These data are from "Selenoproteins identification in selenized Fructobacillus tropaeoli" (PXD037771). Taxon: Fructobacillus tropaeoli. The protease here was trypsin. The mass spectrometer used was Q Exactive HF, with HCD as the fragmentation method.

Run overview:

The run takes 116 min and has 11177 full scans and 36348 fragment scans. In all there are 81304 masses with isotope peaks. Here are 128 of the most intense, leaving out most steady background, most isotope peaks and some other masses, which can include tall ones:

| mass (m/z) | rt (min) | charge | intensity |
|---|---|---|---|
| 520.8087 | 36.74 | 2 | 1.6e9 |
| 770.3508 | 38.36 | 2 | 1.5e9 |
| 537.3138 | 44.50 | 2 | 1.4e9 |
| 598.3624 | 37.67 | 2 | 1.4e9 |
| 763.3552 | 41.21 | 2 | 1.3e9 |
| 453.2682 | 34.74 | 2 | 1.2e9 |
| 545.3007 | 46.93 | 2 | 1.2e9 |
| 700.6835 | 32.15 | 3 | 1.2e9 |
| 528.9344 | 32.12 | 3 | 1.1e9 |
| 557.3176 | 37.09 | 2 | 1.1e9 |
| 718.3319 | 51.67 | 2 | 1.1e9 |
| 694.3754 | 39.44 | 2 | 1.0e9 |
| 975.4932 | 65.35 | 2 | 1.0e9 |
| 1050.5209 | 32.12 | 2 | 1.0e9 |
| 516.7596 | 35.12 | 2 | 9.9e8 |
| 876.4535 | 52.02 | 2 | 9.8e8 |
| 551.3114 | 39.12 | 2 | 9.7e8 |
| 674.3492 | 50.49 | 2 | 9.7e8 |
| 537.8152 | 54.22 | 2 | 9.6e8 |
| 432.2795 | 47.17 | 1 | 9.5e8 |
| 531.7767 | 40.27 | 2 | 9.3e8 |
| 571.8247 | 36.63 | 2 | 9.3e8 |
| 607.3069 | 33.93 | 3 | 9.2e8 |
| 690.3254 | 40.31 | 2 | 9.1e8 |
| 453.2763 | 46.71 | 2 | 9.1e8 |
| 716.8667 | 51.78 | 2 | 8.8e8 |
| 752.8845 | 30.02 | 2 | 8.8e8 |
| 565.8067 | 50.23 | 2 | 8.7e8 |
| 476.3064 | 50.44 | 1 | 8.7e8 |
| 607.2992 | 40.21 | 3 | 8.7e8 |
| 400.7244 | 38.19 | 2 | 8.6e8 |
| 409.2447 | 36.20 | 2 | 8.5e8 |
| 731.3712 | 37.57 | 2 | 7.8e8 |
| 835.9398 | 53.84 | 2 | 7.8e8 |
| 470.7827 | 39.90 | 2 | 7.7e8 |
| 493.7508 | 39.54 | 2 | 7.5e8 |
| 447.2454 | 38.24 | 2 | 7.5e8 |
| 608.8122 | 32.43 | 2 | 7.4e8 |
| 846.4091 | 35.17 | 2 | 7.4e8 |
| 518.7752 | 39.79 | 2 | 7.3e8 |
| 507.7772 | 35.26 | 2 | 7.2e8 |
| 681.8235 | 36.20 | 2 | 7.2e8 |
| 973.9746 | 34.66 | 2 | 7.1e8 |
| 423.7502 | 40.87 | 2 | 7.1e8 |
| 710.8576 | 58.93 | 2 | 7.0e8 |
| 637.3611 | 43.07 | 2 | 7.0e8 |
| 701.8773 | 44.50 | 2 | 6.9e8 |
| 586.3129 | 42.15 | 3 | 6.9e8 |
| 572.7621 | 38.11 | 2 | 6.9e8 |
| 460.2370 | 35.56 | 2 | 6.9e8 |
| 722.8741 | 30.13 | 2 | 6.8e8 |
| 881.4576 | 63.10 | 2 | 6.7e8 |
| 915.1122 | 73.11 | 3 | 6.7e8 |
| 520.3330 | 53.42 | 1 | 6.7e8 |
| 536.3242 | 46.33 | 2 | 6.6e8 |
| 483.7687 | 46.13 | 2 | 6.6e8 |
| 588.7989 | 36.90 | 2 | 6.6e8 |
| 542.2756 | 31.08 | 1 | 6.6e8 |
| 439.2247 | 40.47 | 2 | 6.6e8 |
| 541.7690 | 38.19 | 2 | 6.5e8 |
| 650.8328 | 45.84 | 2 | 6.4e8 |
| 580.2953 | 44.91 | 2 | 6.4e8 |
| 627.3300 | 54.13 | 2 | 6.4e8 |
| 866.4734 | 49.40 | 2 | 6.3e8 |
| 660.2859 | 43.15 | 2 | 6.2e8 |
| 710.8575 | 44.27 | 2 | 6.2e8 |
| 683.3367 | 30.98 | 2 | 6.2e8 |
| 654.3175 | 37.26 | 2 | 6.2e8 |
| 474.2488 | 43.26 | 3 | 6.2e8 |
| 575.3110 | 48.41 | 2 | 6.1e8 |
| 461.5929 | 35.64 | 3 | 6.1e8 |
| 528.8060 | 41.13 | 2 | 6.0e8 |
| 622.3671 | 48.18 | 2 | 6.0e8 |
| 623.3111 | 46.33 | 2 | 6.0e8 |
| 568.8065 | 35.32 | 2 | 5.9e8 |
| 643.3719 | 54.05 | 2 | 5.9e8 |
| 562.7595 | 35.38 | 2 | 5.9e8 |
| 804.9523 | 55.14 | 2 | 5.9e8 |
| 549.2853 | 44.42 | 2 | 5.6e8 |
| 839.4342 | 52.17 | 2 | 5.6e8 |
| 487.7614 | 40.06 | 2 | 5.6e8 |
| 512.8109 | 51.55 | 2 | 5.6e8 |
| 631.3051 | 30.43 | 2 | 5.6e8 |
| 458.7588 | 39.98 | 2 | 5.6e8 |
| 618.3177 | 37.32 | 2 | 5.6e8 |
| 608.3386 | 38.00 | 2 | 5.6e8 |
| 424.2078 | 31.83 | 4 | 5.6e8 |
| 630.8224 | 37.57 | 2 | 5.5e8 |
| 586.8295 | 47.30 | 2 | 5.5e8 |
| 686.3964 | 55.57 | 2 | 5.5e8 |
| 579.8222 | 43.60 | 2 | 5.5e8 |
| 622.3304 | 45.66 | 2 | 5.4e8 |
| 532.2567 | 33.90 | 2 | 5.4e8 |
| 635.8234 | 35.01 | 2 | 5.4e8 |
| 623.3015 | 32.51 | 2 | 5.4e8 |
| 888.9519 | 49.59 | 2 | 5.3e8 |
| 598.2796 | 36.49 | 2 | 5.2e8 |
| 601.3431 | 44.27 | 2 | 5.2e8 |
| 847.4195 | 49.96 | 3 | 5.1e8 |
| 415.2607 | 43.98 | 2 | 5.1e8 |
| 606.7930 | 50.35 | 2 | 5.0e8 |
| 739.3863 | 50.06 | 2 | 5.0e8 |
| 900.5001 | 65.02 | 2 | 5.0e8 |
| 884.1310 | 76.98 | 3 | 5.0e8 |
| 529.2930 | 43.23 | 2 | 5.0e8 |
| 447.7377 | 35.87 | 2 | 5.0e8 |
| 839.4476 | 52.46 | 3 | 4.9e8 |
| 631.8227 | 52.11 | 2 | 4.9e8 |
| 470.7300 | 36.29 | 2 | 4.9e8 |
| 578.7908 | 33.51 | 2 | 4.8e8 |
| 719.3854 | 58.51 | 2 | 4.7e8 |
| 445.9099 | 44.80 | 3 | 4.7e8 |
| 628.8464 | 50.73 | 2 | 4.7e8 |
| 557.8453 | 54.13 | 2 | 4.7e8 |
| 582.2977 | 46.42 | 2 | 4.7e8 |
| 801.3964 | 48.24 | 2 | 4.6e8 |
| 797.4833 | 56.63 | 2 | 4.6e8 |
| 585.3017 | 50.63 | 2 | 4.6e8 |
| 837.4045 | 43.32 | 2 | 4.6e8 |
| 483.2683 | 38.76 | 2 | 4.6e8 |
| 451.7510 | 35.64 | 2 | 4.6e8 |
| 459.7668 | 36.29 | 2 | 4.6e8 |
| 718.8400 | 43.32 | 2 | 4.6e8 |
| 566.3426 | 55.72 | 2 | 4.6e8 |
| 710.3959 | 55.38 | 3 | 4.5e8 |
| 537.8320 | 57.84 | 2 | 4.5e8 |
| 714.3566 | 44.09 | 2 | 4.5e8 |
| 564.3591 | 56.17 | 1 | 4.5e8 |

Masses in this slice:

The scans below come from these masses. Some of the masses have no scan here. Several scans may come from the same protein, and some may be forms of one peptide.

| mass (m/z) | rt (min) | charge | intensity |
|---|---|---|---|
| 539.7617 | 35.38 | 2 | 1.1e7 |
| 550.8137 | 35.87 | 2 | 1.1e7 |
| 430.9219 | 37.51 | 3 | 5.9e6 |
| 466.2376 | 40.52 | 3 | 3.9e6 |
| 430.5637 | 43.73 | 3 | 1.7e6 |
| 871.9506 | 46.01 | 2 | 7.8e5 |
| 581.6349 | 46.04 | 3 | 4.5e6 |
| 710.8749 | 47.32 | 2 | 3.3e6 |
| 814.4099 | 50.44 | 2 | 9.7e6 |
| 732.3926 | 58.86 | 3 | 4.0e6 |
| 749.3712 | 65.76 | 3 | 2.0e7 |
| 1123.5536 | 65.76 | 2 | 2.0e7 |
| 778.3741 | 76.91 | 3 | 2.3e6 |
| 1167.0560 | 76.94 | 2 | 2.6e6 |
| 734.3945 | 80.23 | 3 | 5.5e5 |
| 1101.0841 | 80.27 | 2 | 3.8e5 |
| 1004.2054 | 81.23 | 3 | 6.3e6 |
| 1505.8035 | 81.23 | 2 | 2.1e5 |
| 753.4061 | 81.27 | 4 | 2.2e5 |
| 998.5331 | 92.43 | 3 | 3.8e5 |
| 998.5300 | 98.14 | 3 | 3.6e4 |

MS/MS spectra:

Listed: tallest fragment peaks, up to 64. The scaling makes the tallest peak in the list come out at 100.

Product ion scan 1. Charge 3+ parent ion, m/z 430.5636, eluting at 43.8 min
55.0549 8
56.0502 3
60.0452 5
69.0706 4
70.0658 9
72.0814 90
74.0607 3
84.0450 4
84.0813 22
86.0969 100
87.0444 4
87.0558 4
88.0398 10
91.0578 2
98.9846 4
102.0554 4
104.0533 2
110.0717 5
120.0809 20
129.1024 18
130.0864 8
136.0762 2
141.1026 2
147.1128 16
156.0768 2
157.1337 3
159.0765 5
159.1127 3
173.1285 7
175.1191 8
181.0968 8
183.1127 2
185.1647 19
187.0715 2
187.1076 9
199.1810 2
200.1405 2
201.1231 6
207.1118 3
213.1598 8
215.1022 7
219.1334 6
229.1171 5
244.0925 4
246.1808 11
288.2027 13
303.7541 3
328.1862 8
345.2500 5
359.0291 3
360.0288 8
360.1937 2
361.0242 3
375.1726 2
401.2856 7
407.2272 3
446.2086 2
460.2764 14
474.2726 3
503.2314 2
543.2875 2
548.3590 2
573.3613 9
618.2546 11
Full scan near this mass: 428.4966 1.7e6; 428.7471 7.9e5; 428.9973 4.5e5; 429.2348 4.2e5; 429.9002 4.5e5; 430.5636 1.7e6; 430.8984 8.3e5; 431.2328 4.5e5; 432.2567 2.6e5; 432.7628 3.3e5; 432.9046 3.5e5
Assignment: KMDAGDVIDVVK
Est. probability: 0.99
Protein: Methionyl-tRNA formyltransferase (fmt, A0A3F3GYY8)
Identified fragments:
m/z 86.0969: L/I immonium
m/z 72.0814: V immonium
m/z 84.0813: K-NH3 immonium
m/z 185.1647: internal VI-CO
m/z 129.1024: y1-H2O
m/z 147.1128: y1
m/z 460.2764: y4
m/z 246.1808: y2
m/z 618.2546: b6
m/z 88.0398: D immonium
m/z 573.3613: y5
m/z 187.1076: internal DV-CO
m/z 213.1598: internal VI
m/z 130.0864: y1-NH3
m/z 328.1862: internal DVI
m/z 173.1285: y3 2+
m/z 215.1022: internal DV
m/z 201.1231: internal ID-CO
m/z 159.0765: internal DA-CO
m/z 345.2500: y3
m/z 229.1171: internal ID
m/z 244.0925: internal DAG
m/z 74.0607: y1 2+
m/z 503.2314: b5
m/z 375.1726: b3
m/z 104.0533: M immonium
m/z 187.0715: internal DA
m/z 446.2086: b4

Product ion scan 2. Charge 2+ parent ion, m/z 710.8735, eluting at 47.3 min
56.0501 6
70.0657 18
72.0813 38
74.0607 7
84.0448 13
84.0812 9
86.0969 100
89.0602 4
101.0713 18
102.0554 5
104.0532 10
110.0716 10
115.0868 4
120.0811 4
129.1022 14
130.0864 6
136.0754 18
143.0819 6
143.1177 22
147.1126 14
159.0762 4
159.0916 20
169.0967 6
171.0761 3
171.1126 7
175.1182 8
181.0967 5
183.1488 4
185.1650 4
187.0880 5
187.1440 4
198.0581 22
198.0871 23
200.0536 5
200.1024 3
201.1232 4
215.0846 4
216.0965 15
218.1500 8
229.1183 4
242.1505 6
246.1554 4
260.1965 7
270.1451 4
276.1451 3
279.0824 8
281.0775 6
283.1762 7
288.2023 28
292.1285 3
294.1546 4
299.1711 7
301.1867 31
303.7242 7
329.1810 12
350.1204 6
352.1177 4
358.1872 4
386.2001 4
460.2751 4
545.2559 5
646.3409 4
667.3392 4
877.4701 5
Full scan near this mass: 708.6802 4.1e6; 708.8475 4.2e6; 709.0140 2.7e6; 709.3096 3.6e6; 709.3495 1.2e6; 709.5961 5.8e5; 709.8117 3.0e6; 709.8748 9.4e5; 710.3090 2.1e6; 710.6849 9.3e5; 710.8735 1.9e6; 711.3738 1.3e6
Assignment: ASGIQSPIYTDLR
Est. probability: 0.99
Protein: Orotate phosphoribosyltransferase (pyrE, A0A3F3H3H5)
Identified fragments:
m/z 86.0969: L/I immonium
m/z 301.1867: a4
m/z 288.2023: y2
m/z 198.0871: b3-H2O
m/z 136.0754: Y immonium
m/z 70.0657: P immonium
m/z 101.0713: Q immonium
m/z 216.0965: b3
m/z 84.0448: Q-NH3 immonium
m/z 329.1810: b4
m/z 175.1182: y1
m/z 74.0607: T immonium
m/z 299.1711: internal GIQ
m/z 877.4701: y7
m/z 159.0762: b2
m/z 667.3392: y5
m/z 386.2001: y3-NH3

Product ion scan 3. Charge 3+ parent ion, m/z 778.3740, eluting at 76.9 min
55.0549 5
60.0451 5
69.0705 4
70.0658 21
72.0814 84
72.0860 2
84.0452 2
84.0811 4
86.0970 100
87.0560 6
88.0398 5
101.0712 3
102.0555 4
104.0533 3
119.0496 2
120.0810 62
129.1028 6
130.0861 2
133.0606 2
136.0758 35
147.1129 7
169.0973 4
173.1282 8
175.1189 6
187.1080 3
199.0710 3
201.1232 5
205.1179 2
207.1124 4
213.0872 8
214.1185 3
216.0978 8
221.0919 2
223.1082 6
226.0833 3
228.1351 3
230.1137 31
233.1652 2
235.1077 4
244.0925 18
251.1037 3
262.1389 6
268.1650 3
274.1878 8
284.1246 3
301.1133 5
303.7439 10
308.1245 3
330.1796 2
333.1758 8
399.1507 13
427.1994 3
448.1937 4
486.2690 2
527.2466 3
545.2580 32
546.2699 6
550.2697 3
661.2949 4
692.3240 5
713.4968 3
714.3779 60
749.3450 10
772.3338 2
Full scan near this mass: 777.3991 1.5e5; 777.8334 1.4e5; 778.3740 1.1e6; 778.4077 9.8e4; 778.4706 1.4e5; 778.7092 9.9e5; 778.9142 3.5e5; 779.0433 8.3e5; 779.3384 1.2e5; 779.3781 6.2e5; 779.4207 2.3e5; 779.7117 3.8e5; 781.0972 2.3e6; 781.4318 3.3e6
Assignment: NEGFNVAGVVSIFSYGFPDADK
Est. probability: 0.90
Protein: Orotate phosphoribosyltransferase (pyrE, A0A3F3H3H5)
Identified fragments:
m/z 86.0970: L/I immonium
m/z 72.0814: V immonium
m/z 120.0810: F immonium
m/z 136.0758: Y immonium
m/z 545.2580: y5
m/z 70.0658: P immonium
m/z 244.0925: b2
m/z 399.1507: internal PDAD
m/z 749.3450: y7
m/z 333.1758: y3
m/z 216.0978: a2
m/z 173.1282: internal SI-CO
m/z 213.0872: internal PD
m/z 147.1129: y1
m/z 129.1028: y1-H2O
m/z 262.1389: y2
m/z 223.1082: internal SY-CO
m/z 87.0560: a1
m/z 201.1232: internal SI
m/z 88.0398: D immonium
m/z 692.3240: y6
m/z 60.0451: S immonium
m/z 301.1133: b3
m/z 448.1937: y8-NH3 2+
m/z 169.0973: internal VS-H2O
m/z 235.1077: internal FS
m/z 207.1124: internal FS-CO
m/z 102.0555: E immonium
m/z 661.2949: b6
m/z 84.0811: K-NH3 immonium
m/z 308.1245: internal SYG
m/z 284.1246: internal PDA
m/z 251.1037: internal SY
m/z 226.0833: b2-H2O
m/z 214.1185: internal NV
m/z 527.2466: y5-H2O
m/z 187.1080: internal VS
m/z 228.1351: internal VAG
m/z 130.0861: y1-NH3
m/z 84.0452: E-H2O immonium
m/z 221.0919: internal YG
m/z 772.3338: b8-NH3

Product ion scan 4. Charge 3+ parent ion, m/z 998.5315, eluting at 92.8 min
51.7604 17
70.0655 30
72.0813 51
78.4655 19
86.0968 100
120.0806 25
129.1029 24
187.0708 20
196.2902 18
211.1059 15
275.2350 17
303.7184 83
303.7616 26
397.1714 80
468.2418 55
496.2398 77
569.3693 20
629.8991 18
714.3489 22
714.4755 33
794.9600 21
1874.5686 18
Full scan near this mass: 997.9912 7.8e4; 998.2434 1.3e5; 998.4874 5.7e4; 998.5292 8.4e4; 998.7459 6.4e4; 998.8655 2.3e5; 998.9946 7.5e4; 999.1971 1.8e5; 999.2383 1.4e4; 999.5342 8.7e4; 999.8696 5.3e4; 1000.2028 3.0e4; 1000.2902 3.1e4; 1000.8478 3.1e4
Assignment: [Gln->pyro-Glu]-QVEGVIQADDQVVLIDDLISTGGSVLGAAK
Est. probability: 0.60
Not ruled out: anything else - 0.40
Protein: Orotate phosphoribosyltransferase (pyrE, A0A3F3H3H5), if the peptide is right
Identified fragments:
m/z 86.0968: L/I immonium
m/z 397.1714: b4
m/z 496.2398: b5
m/z 468.2418: a5
m/z 72.0813: V immonium
m/z 129.1029: y1-H2O
m/z 187.0708: internal EG
m/z 211.1059: b2

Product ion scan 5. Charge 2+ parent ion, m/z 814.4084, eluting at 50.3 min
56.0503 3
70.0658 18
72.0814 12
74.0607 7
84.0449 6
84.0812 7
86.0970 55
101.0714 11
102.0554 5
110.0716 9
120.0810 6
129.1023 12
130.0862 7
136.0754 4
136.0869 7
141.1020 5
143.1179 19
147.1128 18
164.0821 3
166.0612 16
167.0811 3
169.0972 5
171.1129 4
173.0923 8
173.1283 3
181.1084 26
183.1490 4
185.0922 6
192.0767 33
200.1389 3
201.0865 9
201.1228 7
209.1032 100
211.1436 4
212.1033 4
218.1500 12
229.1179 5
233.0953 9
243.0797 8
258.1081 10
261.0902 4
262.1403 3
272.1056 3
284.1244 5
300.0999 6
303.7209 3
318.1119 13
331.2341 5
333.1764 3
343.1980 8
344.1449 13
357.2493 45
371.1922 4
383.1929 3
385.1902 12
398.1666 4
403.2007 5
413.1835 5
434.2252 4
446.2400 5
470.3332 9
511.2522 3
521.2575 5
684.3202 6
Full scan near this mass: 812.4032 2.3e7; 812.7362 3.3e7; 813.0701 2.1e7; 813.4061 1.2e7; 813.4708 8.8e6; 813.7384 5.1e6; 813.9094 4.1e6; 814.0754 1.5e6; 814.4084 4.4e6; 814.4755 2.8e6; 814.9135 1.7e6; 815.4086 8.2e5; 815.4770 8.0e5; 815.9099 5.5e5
Assignment: EMGIQTVAIYSTADK isolated at M+1
Est. probability: 0.99
Protein: biotin carboxylase (FTRO_0041150, A0A3F3H192)
Identified fragments:
m/z 86.0970: L/I immonium
m/z 147.1128: y1
m/z 318.1119: b3
m/z 72.0814: V immonium
m/z 129.1023: y1-H2O
m/z 101.0714: Q immonium
m/z 233.0953: a2
m/z 243.0797: b2-H2O
m/z 343.1980: internal IQT
m/z 84.0812: K-NH3 immonium
m/z 74.0607: T immonium
m/z 130.0862: y1-NH3
m/z 300.0999: b3-H2O
m/z 84.0449: E-H2O immonium
m/z 684.3202: y6
m/z 521.2575: y5
m/z 102.0554: a1
m/z 413.1835: b4-H2O
m/z 261.0902: b2
m/z 136.0754: Y immonium
m/z 434.2252: y4
m/z 333.1764: y3
m/z 262.1403: y2

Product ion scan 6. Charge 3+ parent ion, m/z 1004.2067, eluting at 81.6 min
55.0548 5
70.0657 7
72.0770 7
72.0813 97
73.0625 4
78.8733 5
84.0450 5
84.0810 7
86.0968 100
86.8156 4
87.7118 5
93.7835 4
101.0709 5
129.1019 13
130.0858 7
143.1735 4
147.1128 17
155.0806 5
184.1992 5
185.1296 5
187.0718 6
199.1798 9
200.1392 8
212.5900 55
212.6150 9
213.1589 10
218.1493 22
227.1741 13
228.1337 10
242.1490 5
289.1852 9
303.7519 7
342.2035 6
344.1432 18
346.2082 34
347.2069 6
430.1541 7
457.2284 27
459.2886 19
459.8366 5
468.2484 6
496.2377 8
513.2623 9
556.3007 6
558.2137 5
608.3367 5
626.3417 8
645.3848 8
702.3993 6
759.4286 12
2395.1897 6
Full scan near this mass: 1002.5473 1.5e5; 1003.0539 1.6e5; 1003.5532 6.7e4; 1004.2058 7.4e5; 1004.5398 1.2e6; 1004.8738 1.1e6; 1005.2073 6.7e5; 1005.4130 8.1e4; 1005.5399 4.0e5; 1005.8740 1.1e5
Assignment: QVEGVIQADDQVVLIDDLISTGGSVLGAAK
Est. probability: 0.90
Protein: Orotate phosphoribosyltransferase (pyrE, A0A3F3H3H5)
Identified fragments:
m/z 86.0968: L/I immonium
m/z 72.0813: V immonium
m/z 346.2082: y4
m/z 457.2284: internal LIDD
m/z 218.1493: y2
m/z 459.2886: y5
m/z 344.1432: internal IDD
m/z 147.1128: y1
m/z 129.1019: y1-H2O
m/z 227.1741: internal LI
m/z 759.4286: y9
m/z 213.1589: internal VI
m/z 228.1337: b2
m/z 289.1852: y3
m/z 199.1798: internal LI-CO
m/z 513.2623: b5
m/z 645.3848: y7
m/z 496.2377: b5-NH3
m/z 200.1392: a2
m/z 626.3417: b6
m/z 84.0810: K-NH3 immonium
m/z 430.1541: internal QADD
m/z 130.0858: y1-NH3
m/z 702.3993: y8
m/z 187.0718: internal EG
m/z 84.0450: E-H2O immonium
m/z 101.0709: a1
m/z 608.3367: b6-H2O
m/z 242.1490: internal IQ

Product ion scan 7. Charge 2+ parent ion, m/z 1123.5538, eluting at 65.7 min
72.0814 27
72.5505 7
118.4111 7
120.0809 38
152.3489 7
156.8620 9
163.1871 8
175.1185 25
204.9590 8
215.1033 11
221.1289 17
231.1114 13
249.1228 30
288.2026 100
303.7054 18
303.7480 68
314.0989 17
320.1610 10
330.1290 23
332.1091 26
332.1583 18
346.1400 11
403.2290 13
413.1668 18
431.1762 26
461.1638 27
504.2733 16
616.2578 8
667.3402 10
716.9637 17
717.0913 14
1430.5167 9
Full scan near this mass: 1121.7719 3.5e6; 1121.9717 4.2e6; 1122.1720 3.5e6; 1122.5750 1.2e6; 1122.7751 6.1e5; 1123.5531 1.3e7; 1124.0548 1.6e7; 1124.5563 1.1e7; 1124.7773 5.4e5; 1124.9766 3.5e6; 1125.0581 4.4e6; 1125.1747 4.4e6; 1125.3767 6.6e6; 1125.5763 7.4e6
Against scan 2, this peptide measures about 825.36 Da heavier. Shared peaks include that scan's y1, y2 and y5.
Assignment: VDDTFTFASGIQSPIYTDLR
Est. probability: 0.90
Protein: Orotate phosphoribosyltransferase (pyrE, A0A3F3H3H5)
Identified fragments:
m/z 288.2026: y2
m/z 120.0809: F immonium
m/z 249.1228: internal TF
m/z 72.0814: V immonium
m/z 332.1091: internal DDT
m/z 431.1762: b4
m/z 175.1185: y1
m/z 330.1290: b3
m/z 413.1668: b4-H2O
m/z 221.1289: internal TF-CO
m/z 314.0989: internal DDT-H2O
m/z 504.2733: y4
m/z 403.2290: y3
m/z 231.1114: internal TF-H2O
m/z 215.1033: b2
m/z 320.1610: internal TFA
m/z 667.3402: y5

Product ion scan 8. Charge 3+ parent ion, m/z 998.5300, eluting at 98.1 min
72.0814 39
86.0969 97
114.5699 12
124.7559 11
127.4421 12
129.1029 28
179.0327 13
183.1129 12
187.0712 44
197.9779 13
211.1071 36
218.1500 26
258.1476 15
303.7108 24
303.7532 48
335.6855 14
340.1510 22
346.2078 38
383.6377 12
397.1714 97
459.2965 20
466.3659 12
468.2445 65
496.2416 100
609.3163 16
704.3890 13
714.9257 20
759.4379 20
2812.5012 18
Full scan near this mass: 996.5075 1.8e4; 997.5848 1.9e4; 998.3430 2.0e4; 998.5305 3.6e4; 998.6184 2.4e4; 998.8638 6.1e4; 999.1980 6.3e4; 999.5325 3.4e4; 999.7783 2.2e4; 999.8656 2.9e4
Relative to scan 6, the neutral mass is about 17.03 Da lighter. Shared peaks include that scan's y2, y4, y5 and y9. Shifted by that mass: scan 6's b2 to 211.1071, b5 to 496.2416, b6 to 609.3163.
Assignment: [Gln->pyro-Glu]-QVEGVIQADDQVVLIDDLISTGGSVLGAAK
Est. probability: 0.90
Protein: Orotate phosphoribosyltransferase (pyrE, A0A3F3H3H5)
Identified fragments:
m/z 496.2416: b5
m/z 397.1714: b4
m/z 86.0969: L/I immonium
m/z 468.2445: a5
m/z 187.0712: internal EG
m/z 72.0814: V immonium
m/z 346.2078: y4
m/z 211.1071: b2
m/z 129.1029: y1-H2O
m/z 218.1500: y2
m/z 340.1510: b3
m/z 459.2965: y5
m/z 759.4379: y9
m/z 609.3163: b6
m/z 183.1129: a2

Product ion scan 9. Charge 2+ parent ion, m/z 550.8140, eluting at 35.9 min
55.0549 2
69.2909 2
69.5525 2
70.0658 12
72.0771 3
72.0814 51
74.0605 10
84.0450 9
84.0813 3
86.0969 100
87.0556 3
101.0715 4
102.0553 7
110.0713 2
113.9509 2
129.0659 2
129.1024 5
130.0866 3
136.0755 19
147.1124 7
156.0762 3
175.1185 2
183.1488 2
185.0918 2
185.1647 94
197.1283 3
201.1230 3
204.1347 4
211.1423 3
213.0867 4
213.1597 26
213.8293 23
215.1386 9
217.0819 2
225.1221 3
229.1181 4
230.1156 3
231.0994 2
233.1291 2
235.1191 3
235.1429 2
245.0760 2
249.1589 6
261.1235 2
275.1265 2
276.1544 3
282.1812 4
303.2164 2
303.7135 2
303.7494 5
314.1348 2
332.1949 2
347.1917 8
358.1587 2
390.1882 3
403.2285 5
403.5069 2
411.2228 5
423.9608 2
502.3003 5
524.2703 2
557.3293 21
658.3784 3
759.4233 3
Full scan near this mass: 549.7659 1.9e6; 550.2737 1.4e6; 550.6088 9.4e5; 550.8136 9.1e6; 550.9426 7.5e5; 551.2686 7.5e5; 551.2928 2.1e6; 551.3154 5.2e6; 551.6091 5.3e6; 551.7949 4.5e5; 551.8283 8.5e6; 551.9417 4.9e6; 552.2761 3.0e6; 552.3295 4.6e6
Assignment: LVETTPLAEK
Est. probability: 0.99
Protein: Methionyl-tRNA formyltransferase (fmt, A0A3F3GYY8)
Identified fragments:
m/z 86.0969: L/I immonium
m/z 185.1647: a2
m/z 72.0814: V immonium
m/z 213.1597: b2
m/z 557.3293: y5
m/z 70.0658: P immonium
m/z 74.0605: T immonium
m/z 84.0450: E-H2O immonium
m/z 347.1917: y3
m/z 102.0553: E immonium
m/z 147.1124: y1
m/z 411.2228: internal PLAE
m/z 129.1024: y1-H2O
m/z 213.0867: internal ET-H2O
m/z 229.1181: internal VE
m/z 282.1812: internal PLA
m/z 759.4233: y7
m/z 658.3784: y6
m/z 276.1544: y2
m/z 130.0866: y1-NH3
m/z 84.0813: K-NH3 immonium
m/z 211.1423: internal PL
m/z 201.1230: internal VE-CO
m/z 183.1488: internal PL-CO
m/z 231.0994: internal ET

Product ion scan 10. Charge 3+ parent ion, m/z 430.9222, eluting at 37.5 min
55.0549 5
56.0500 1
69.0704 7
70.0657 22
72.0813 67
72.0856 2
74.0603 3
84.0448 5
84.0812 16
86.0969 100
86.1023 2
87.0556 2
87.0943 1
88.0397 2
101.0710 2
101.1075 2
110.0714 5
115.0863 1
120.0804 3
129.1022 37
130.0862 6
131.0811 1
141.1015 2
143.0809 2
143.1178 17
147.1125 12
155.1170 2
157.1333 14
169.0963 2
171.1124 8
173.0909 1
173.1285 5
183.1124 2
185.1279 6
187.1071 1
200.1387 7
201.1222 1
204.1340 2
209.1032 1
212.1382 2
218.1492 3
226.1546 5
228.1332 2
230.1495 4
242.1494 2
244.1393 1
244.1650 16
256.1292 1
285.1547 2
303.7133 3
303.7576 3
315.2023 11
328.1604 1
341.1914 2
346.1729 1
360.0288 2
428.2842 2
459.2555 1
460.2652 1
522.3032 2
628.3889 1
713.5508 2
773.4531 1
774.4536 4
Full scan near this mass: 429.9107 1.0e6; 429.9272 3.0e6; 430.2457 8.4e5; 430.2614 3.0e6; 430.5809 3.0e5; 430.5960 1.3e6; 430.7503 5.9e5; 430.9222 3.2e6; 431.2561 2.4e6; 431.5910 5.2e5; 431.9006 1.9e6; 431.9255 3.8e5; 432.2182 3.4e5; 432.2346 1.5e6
Assignment: VAAVNAHASLLPK
Est. probability: 0.90
Protein: Methionyl-tRNA formyltransferase (fmt, A0A3F3GYY8)
Identified fragments:
m/z 86.0969: L/I immonium
m/z 72.0813: V immonium
m/z 129.1022: y1-H2O
m/z 70.0657: P immonium
m/z 143.1178: a2
m/z 244.1650: y2
m/z 84.0812: K-NH3 immonium
m/z 147.1125: y1
m/z 171.1124: b2
m/z 130.0862: y1-NH3
m/z 173.1285: internal SL-CO
m/z 110.0714: H immonium
m/z 226.1546: y2-H2O
m/z 74.0603: y1 2+
m/z 101.1075: K immonium
m/z 242.1494: b3
m/z 143.0809: internal AA
m/z 87.0556: N immonium
m/z 285.1547: internal AVN
m/z 183.1124: internal SL-H2O
m/z 201.1222: internal SL
m/z 115.0863: internal AA-CO
m/z 209.1032: internal AH

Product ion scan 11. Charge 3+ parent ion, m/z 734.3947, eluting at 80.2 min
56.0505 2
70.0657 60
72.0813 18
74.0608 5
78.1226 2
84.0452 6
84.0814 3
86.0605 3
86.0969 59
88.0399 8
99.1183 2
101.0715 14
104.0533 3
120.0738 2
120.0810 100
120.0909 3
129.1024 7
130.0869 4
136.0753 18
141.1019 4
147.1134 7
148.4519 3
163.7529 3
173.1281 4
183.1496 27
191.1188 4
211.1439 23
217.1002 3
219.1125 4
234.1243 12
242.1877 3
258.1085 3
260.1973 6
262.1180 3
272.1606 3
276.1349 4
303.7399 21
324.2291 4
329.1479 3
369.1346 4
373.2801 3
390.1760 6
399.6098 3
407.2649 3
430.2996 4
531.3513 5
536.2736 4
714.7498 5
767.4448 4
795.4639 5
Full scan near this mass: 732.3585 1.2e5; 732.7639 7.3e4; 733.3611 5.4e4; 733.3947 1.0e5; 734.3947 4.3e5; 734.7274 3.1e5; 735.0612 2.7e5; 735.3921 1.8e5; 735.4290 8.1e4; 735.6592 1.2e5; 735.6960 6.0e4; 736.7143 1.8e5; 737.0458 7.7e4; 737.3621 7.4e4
Assignment: NFQEAGFAFAPLLTYTGLIK
Est. probability: 0.90
Protein: Orotate phosphoribosyltransferase (pyrE, A0A3F3H3H5)
Identified fragments:
m/z 120.0810: F immonium
m/z 70.0657: P immonium
m/z 86.0969: L/I immonium
m/z 183.1496: internal PL-CO
m/z 211.1439: internal PL
m/z 136.0753: Y immonium
m/z 101.0715: Q immonium
m/z 234.1243: a2
m/z 129.1024: y1-H2O
m/z 147.1134: y1
m/z 84.0452: E-H2O immonium
m/z 390.1760: b3
m/z 260.1973: y2
m/z 74.0608: y1 2+
m/z 795.4639: y7
m/z 531.3513: y5
m/z 191.1188: internal FA-CO
m/z 276.1349: internal FQ
m/z 430.2996: y4
m/z 324.2291: internal PLL
m/z 219.1125: internal FA
m/z 130.0869: y1-NH3
m/z 84.0814: K-NH3 immonium
m/z 329.1479: internal QEA
m/z 272.1606: internal TGL
m/z 258.1085: internal QE
m/z 242.1877: y2-H2O
m/z 262.1180: b2
m/z 373.2801: y3

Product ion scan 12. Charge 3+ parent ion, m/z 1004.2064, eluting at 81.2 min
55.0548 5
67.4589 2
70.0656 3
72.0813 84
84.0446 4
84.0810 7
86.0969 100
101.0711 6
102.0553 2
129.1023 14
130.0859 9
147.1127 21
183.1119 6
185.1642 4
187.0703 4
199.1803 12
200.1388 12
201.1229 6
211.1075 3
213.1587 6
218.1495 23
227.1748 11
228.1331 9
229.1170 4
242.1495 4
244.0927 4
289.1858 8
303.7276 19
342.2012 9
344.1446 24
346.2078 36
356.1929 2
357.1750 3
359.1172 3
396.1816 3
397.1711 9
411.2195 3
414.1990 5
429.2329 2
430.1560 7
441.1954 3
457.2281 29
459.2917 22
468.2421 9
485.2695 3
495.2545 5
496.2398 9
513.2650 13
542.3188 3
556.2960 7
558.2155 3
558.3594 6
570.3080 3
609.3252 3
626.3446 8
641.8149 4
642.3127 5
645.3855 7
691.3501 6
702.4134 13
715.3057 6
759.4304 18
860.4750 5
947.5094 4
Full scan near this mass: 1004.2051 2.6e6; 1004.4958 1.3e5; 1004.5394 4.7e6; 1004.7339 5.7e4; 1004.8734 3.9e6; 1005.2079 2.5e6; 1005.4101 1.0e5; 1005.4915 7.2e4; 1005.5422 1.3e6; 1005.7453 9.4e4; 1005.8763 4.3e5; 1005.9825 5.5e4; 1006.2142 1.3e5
Same precursor as scan 6 and at about the same time. Shared peaks include that scan's y1, y2, y3, y4, y5, y7, y8 and y9.
Assignment: QVEGVIQADDQVVLIDDLISTGGSVLGAAK
Est. probability: 0.99
Protein: Orotate phosphoribosyltransferase (pyrE, A0A3F3H3H5)
Identified fragments:
m/z 86.0969: L/I immonium
m/z 72.0813: V immonium
m/z 346.2078: y4
m/z 457.2281: internal LIDD
m/z 344.1446: internal IDD
m/z 218.1495: y2
m/z 459.2917: y5
m/z 147.1127: y1
m/z 759.4304: y9
m/z 129.1023: y1-H2O
m/z 513.2650: b5
m/z 702.4134: y8
m/z 199.1803: internal LI-CO
m/z 200.1388: a2
m/z 227.1748: internal LI
m/z 228.1331: b2
m/z 397.1711: b4-NH3
m/z 342.2012: internal LID
m/z 130.0859: y1-NH3
m/z 496.2398: b5-NH3
m/z 289.1858: y3
m/z 626.3446: b6
m/z 645.3855: y7
m/z 84.0810: K-NH3 immonium
m/z 430.1560: internal QADD
m/z 213.1587: internal VI
m/z 558.3594: y6
m/z 101.0711: a1
m/z 201.1229: y2-NH3
m/z 860.4750: y10
m/z 495.2545: b5-H2O
m/z 414.1990: b4
m/z 947.5094: y11
m/z 229.1170: internal VE
m/z 244.0927: internal DQ
m/z 185.1642: internal VI-CO
m/z 187.0703: internal EG
m/z 242.1495: internal IQ
m/z 84.0446: E-H2O immonium
m/z 485.2695: a5
m/z 357.1750: b3
m/z 396.1816: b4-H2O
m/z 359.1172: internal DDQ
m/z 211.1075: b2-NH3
m/z 609.3252: b6-NH3
m/z 102.0553: E immonium
m/z 429.2329: internal DLIS

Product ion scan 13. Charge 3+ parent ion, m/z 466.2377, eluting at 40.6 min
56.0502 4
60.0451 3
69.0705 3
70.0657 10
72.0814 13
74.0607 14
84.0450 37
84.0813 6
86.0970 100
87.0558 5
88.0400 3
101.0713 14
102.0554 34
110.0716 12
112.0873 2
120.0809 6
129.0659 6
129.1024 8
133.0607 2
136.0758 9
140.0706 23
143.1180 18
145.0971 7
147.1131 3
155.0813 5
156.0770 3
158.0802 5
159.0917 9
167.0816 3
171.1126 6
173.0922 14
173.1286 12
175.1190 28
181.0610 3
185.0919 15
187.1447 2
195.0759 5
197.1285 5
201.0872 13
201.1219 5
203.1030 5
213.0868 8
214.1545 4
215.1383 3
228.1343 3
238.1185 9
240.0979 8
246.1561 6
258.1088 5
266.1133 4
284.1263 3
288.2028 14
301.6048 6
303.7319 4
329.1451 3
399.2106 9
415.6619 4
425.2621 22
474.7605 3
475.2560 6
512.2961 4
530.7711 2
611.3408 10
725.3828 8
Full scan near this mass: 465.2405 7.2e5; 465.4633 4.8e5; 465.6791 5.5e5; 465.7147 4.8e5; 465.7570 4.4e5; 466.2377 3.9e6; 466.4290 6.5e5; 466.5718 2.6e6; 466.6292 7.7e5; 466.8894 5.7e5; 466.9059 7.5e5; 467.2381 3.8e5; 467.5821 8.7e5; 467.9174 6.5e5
Assignment: ETAEQLNWHIR
Est. probability: 0.99
Protein: Methionyl-tRNA formyltransferase (fmt, A0A3F3GYY8)
Identified fragments:
m/z 86.0970: L/I immonium
m/z 84.0450: E-H2O immonium
m/z 102.0554: a1
m/z 175.1190: y1
m/z 425.2621: y3
m/z 173.0922: internal TA
m/z 101.0713: Q immonium
m/z 288.2028: y2
m/z 74.0607: T immonium
m/z 201.0872: internal AE
m/z 110.0716: H immonium
m/z 611.3408: y4
m/z 159.0917: W immonium
m/z 213.0868: b2-H2O
m/z 725.3828: y5
m/z 240.0979: internal EQ-H2O
m/z 145.0971: internal TA-CO
m/z 475.2560: y7-NH3 2+
m/z 203.1030: a2
m/z 258.1088: internal EQ
m/z 155.0813: internal TA-H2O
m/z 87.0558: N immonium
m/z 329.1451: internal AEQ
m/z 228.1343: internal LN
m/z 284.1263: b3-H2O
m/z 112.0873: R-NH3 immonium

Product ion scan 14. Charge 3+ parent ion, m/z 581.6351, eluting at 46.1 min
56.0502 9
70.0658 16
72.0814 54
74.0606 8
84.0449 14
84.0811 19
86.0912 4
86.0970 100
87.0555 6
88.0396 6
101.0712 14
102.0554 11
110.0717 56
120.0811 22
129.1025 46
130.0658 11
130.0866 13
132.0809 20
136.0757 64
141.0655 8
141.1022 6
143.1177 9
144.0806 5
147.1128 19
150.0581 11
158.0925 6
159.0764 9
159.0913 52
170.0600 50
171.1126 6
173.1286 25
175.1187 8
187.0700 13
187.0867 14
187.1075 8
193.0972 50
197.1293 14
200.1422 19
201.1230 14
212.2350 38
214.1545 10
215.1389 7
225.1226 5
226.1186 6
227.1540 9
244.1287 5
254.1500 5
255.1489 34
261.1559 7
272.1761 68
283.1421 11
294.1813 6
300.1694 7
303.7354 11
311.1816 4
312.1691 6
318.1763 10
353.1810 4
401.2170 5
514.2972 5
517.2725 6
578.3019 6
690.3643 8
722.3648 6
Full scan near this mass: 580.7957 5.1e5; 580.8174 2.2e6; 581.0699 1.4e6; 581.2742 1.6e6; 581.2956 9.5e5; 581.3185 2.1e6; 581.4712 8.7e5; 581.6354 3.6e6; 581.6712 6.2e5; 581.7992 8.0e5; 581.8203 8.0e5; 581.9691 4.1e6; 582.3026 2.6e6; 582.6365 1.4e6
Assignment: WIGPRPETIDLM[Oxidation]GNK
Est. probability: 0.90
Protein: biotin carboxylase (FTRO_0041150, A0A3F3H192)
Identified fragments:
m/z 86.0970: L/I immonium
m/z 272.1761: a2
m/z 159.0913: W immonium
m/z 129.1025: y1-H2O
m/z 147.1128: y1
m/z 84.0811: K-NH3 immonium
m/z 70.0658: P immonium
m/z 84.0449: E-H2O immonium
m/z 130.0866: y1-NH3
m/z 102.0554: E immonium
m/z 318.1763: y3
m/z 74.0606: y1 2+
m/z 690.3643: b6-NH3
m/z 261.1559: y2
m/z 300.1694: b2
m/z 578.3019: y5
m/z 87.0555: N immonium
m/z 517.2725: b9-NH3 2+
m/z 722.3648: y13 2+
m/z 88.0396: D immonium
m/z 514.2972: y5-CH4SO
m/z 401.2170: y4-CH4SO
m/z 244.1287: y2-NH3
m/z 311.1816: internal GPR

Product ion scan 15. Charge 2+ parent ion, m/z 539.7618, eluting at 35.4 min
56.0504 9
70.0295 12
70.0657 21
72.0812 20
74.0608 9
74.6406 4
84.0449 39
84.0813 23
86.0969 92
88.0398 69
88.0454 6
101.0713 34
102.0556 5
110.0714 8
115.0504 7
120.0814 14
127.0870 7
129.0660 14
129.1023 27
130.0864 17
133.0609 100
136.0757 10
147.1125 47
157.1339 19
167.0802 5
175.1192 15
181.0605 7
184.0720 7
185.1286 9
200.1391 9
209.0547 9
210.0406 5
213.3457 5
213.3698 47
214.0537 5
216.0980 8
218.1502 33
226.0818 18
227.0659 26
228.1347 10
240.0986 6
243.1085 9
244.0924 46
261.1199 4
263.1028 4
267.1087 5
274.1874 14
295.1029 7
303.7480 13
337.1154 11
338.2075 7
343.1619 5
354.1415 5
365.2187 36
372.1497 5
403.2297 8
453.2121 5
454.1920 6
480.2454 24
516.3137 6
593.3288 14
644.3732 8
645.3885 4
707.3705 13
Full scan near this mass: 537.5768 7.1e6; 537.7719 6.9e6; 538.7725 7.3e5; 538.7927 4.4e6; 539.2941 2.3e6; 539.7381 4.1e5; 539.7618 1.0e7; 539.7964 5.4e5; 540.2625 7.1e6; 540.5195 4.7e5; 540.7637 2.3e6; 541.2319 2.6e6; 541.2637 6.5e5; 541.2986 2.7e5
Assignment: DQQNLDFAK
Est. probability: 0.99
Protein: Methionyl-tRNA formyltransferase (fmt, A0A3F3GYY8)
Identified fragments:
m/z 86.0969: L/I immonium
m/z 88.0398: a1
m/z 147.1125: y1
m/z 244.0924: b2
m/z 84.0449: Q-NH3 immonium
m/z 365.2187: y3
m/z 101.0713: Q immonium
m/z 218.1502: y2
m/z 129.1023: y1-H2O
m/z 227.0659: b2-NH3
m/z 480.2454: y4
m/z 84.0813: K-NH3 immonium
m/z 226.0818: b2-H2O
m/z 130.0864: y1-NH3
m/z 120.0814: F immonium
m/z 593.3288: y5
m/z 707.3705: y6
m/z 228.1347: internal NL
m/z 243.1085: internal QN
m/z 200.1391: y2-H2O
m/z 216.0980: a2
m/z 343.1619: internal NLD
m/z 354.1415: b3-H2O
m/z 372.1497: b3
m/z 263.1028: internal DF

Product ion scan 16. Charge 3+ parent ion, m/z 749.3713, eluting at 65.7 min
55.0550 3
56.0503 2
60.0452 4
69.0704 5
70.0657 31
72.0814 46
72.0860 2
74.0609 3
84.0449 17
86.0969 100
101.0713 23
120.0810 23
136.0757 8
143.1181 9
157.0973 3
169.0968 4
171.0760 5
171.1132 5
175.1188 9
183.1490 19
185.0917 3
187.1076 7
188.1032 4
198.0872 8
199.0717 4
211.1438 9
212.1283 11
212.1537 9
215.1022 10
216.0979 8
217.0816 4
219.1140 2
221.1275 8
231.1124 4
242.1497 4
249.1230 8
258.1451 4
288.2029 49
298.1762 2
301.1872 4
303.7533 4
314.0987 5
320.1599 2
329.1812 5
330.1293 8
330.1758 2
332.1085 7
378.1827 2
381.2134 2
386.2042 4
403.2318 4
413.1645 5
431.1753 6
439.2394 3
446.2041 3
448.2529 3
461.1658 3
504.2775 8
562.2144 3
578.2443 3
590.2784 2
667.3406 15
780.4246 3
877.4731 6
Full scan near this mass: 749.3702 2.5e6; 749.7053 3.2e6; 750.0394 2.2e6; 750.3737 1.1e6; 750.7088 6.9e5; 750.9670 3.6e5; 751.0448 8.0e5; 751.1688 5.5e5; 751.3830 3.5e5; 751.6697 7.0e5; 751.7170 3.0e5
The same neutral mass as scan 7, in a different charge state and at about the same time. Recurring here: that scan's b2, b3, b4, y1, y2, y3, y4 and y5.
Assignment: VDDTFTFASGIQSPIYTDLR
Est. probability: 0.99
Protein: Orotate phosphoribosyltransferase (pyrE, A0A3F3H3H5)
Identified fragments:
m/z 86.0969: L/I immonium
m/z 288.2029: y2
m/z 72.0814: V immonium
m/z 70.0657: P immonium
m/z 120.0810: F immonium
m/z 101.0713: Q immonium
m/z 183.1490: internal PI-CO
m/z 84.0449: Q-NH3 immonium
m/z 667.3406: y5
m/z 215.1022: b2
m/z 175.1188: y1
m/z 211.1438: internal PI
m/z 143.1181: internal GI-CO
m/z 136.0757: Y immonium
m/z 216.0979: internal QS
m/z 249.1230: internal TF
m/z 330.1293: b3
m/z 221.1275: internal TF-CO
m/z 198.0872: internal QS-H2O
m/z 504.2775: y4
m/z 187.1076: a2
m/z 332.1085: internal DDT
m/z 877.4731: y7
m/z 431.1753: b4
m/z 314.0987: internal DDT-H2O
m/z 413.1645: b4-H2O
m/z 171.1132: internal GI
m/z 329.1812: internal IQS
m/z 217.0816: internal DT
m/z 60.0452: S immonium
m/z 258.1451: internal SGI
m/z 188.1032: internal QS-CO
m/z 386.2042: y3-NH3
m/z 242.1497: internal IQ
m/z 231.1124: internal TF-H2O
m/z 199.0717: internal DT-H2O
m/z 403.2318: y3
m/z 439.2394: y7 2+
m/z 74.0609: T immonium
m/z 185.0917: internal SP
m/z 780.4246: y6
m/z 578.2443: b5
m/z 157.0973: internal SP-CO
m/z 590.2784: internal PIYTD
m/z 320.1599: internal TFA
m/z 298.1762: internal SPI
m/z 219.1140: internal FA

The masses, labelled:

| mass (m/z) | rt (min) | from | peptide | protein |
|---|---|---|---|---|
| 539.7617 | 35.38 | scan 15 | DQQNLDFAK | fmt |
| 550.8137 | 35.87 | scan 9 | LVETTPLAEK | fmt |
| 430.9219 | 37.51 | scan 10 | VAAVNAHASLLPK | fmt |
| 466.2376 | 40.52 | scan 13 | ETAEQLNWHIR | fmt |
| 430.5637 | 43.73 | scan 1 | KMDAGDVIDVVK | fmt |
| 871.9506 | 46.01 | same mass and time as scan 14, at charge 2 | WIGPRPETIDLM[Oxidation]GNK | biotin carboxylase (A0A3F3H192) |
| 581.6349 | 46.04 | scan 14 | WIGPRPETIDLM[Oxidation]GNK | biotin carboxylase (A0A3F3H192) |
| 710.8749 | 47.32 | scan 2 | ASGIQSPIYTDLR | pyrE |
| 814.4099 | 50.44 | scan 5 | EMGIQTVAIYSTADK isolated at M+1 | biotin carboxylase (A0A3F3H192) |
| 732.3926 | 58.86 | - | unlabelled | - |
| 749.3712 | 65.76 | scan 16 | VDDTFTFASGIQSPIYTDLR | pyrE |
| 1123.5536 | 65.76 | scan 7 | VDDTFTFASGIQSPIYTDLR | pyrE |
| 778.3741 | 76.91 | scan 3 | NEGFNVAGVVSIFSYGFPDADK | pyrE |
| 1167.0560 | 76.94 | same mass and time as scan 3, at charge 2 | NEGFNVAGVVSIFSYGFPDADK | pyrE |
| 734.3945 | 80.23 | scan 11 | NFQEAGFAFAPLLTYTGLIK | pyrE |
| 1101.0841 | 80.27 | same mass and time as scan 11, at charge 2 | NFQEAGFAFAPLLTYTGLIK | pyrE |
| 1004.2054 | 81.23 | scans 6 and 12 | QVEGVIQADDQVVLIDDLISTGGSVLGAAK | pyrE |
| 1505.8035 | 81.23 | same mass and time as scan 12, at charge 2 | QVEGVIQADDQVVLIDDLISTGGSVLGAAK | pyrE |
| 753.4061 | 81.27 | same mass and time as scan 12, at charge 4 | QVEGVIQADDQVVLIDDLISTGGSVLGAAK | pyrE |
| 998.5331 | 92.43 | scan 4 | [Gln->pyro-Glu]-QVEGVIQADDQVVLIDDLISTGGSVLGAAK (uncertain) | pyrE, if the peptide is right |
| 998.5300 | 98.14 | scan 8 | [Gln->pyro-Glu]-QVEGVIQADDQVVLIDDLISTGGSVLGAAK | pyrE |

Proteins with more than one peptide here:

- Scans 1, 9, 10, 13 and 15: 5 peptides of Methionyl-tRNA formyltransferase (fmt, A0A3F3GYY8). These scans cover residues 104-116, 144-155, 210-229 and 248-257 of its 323 residues.
- Scans 2, 3, 6, 7, 8, 11, 12 and 16: 5 peptides of Orotate phosphoribosyltransferase (pyrE, A0A3F3H3H5). These scans cover residues 22-41, 108-137 and 141-182 of its 211 residues. Scan 4 may belong here too.
- Scans 5 and 14: 2 peptides of biotin carboxylase (FTRO_0041150, A0A3F3H192). These scans cover residues 23-37 and 102-116 of its 460 residues.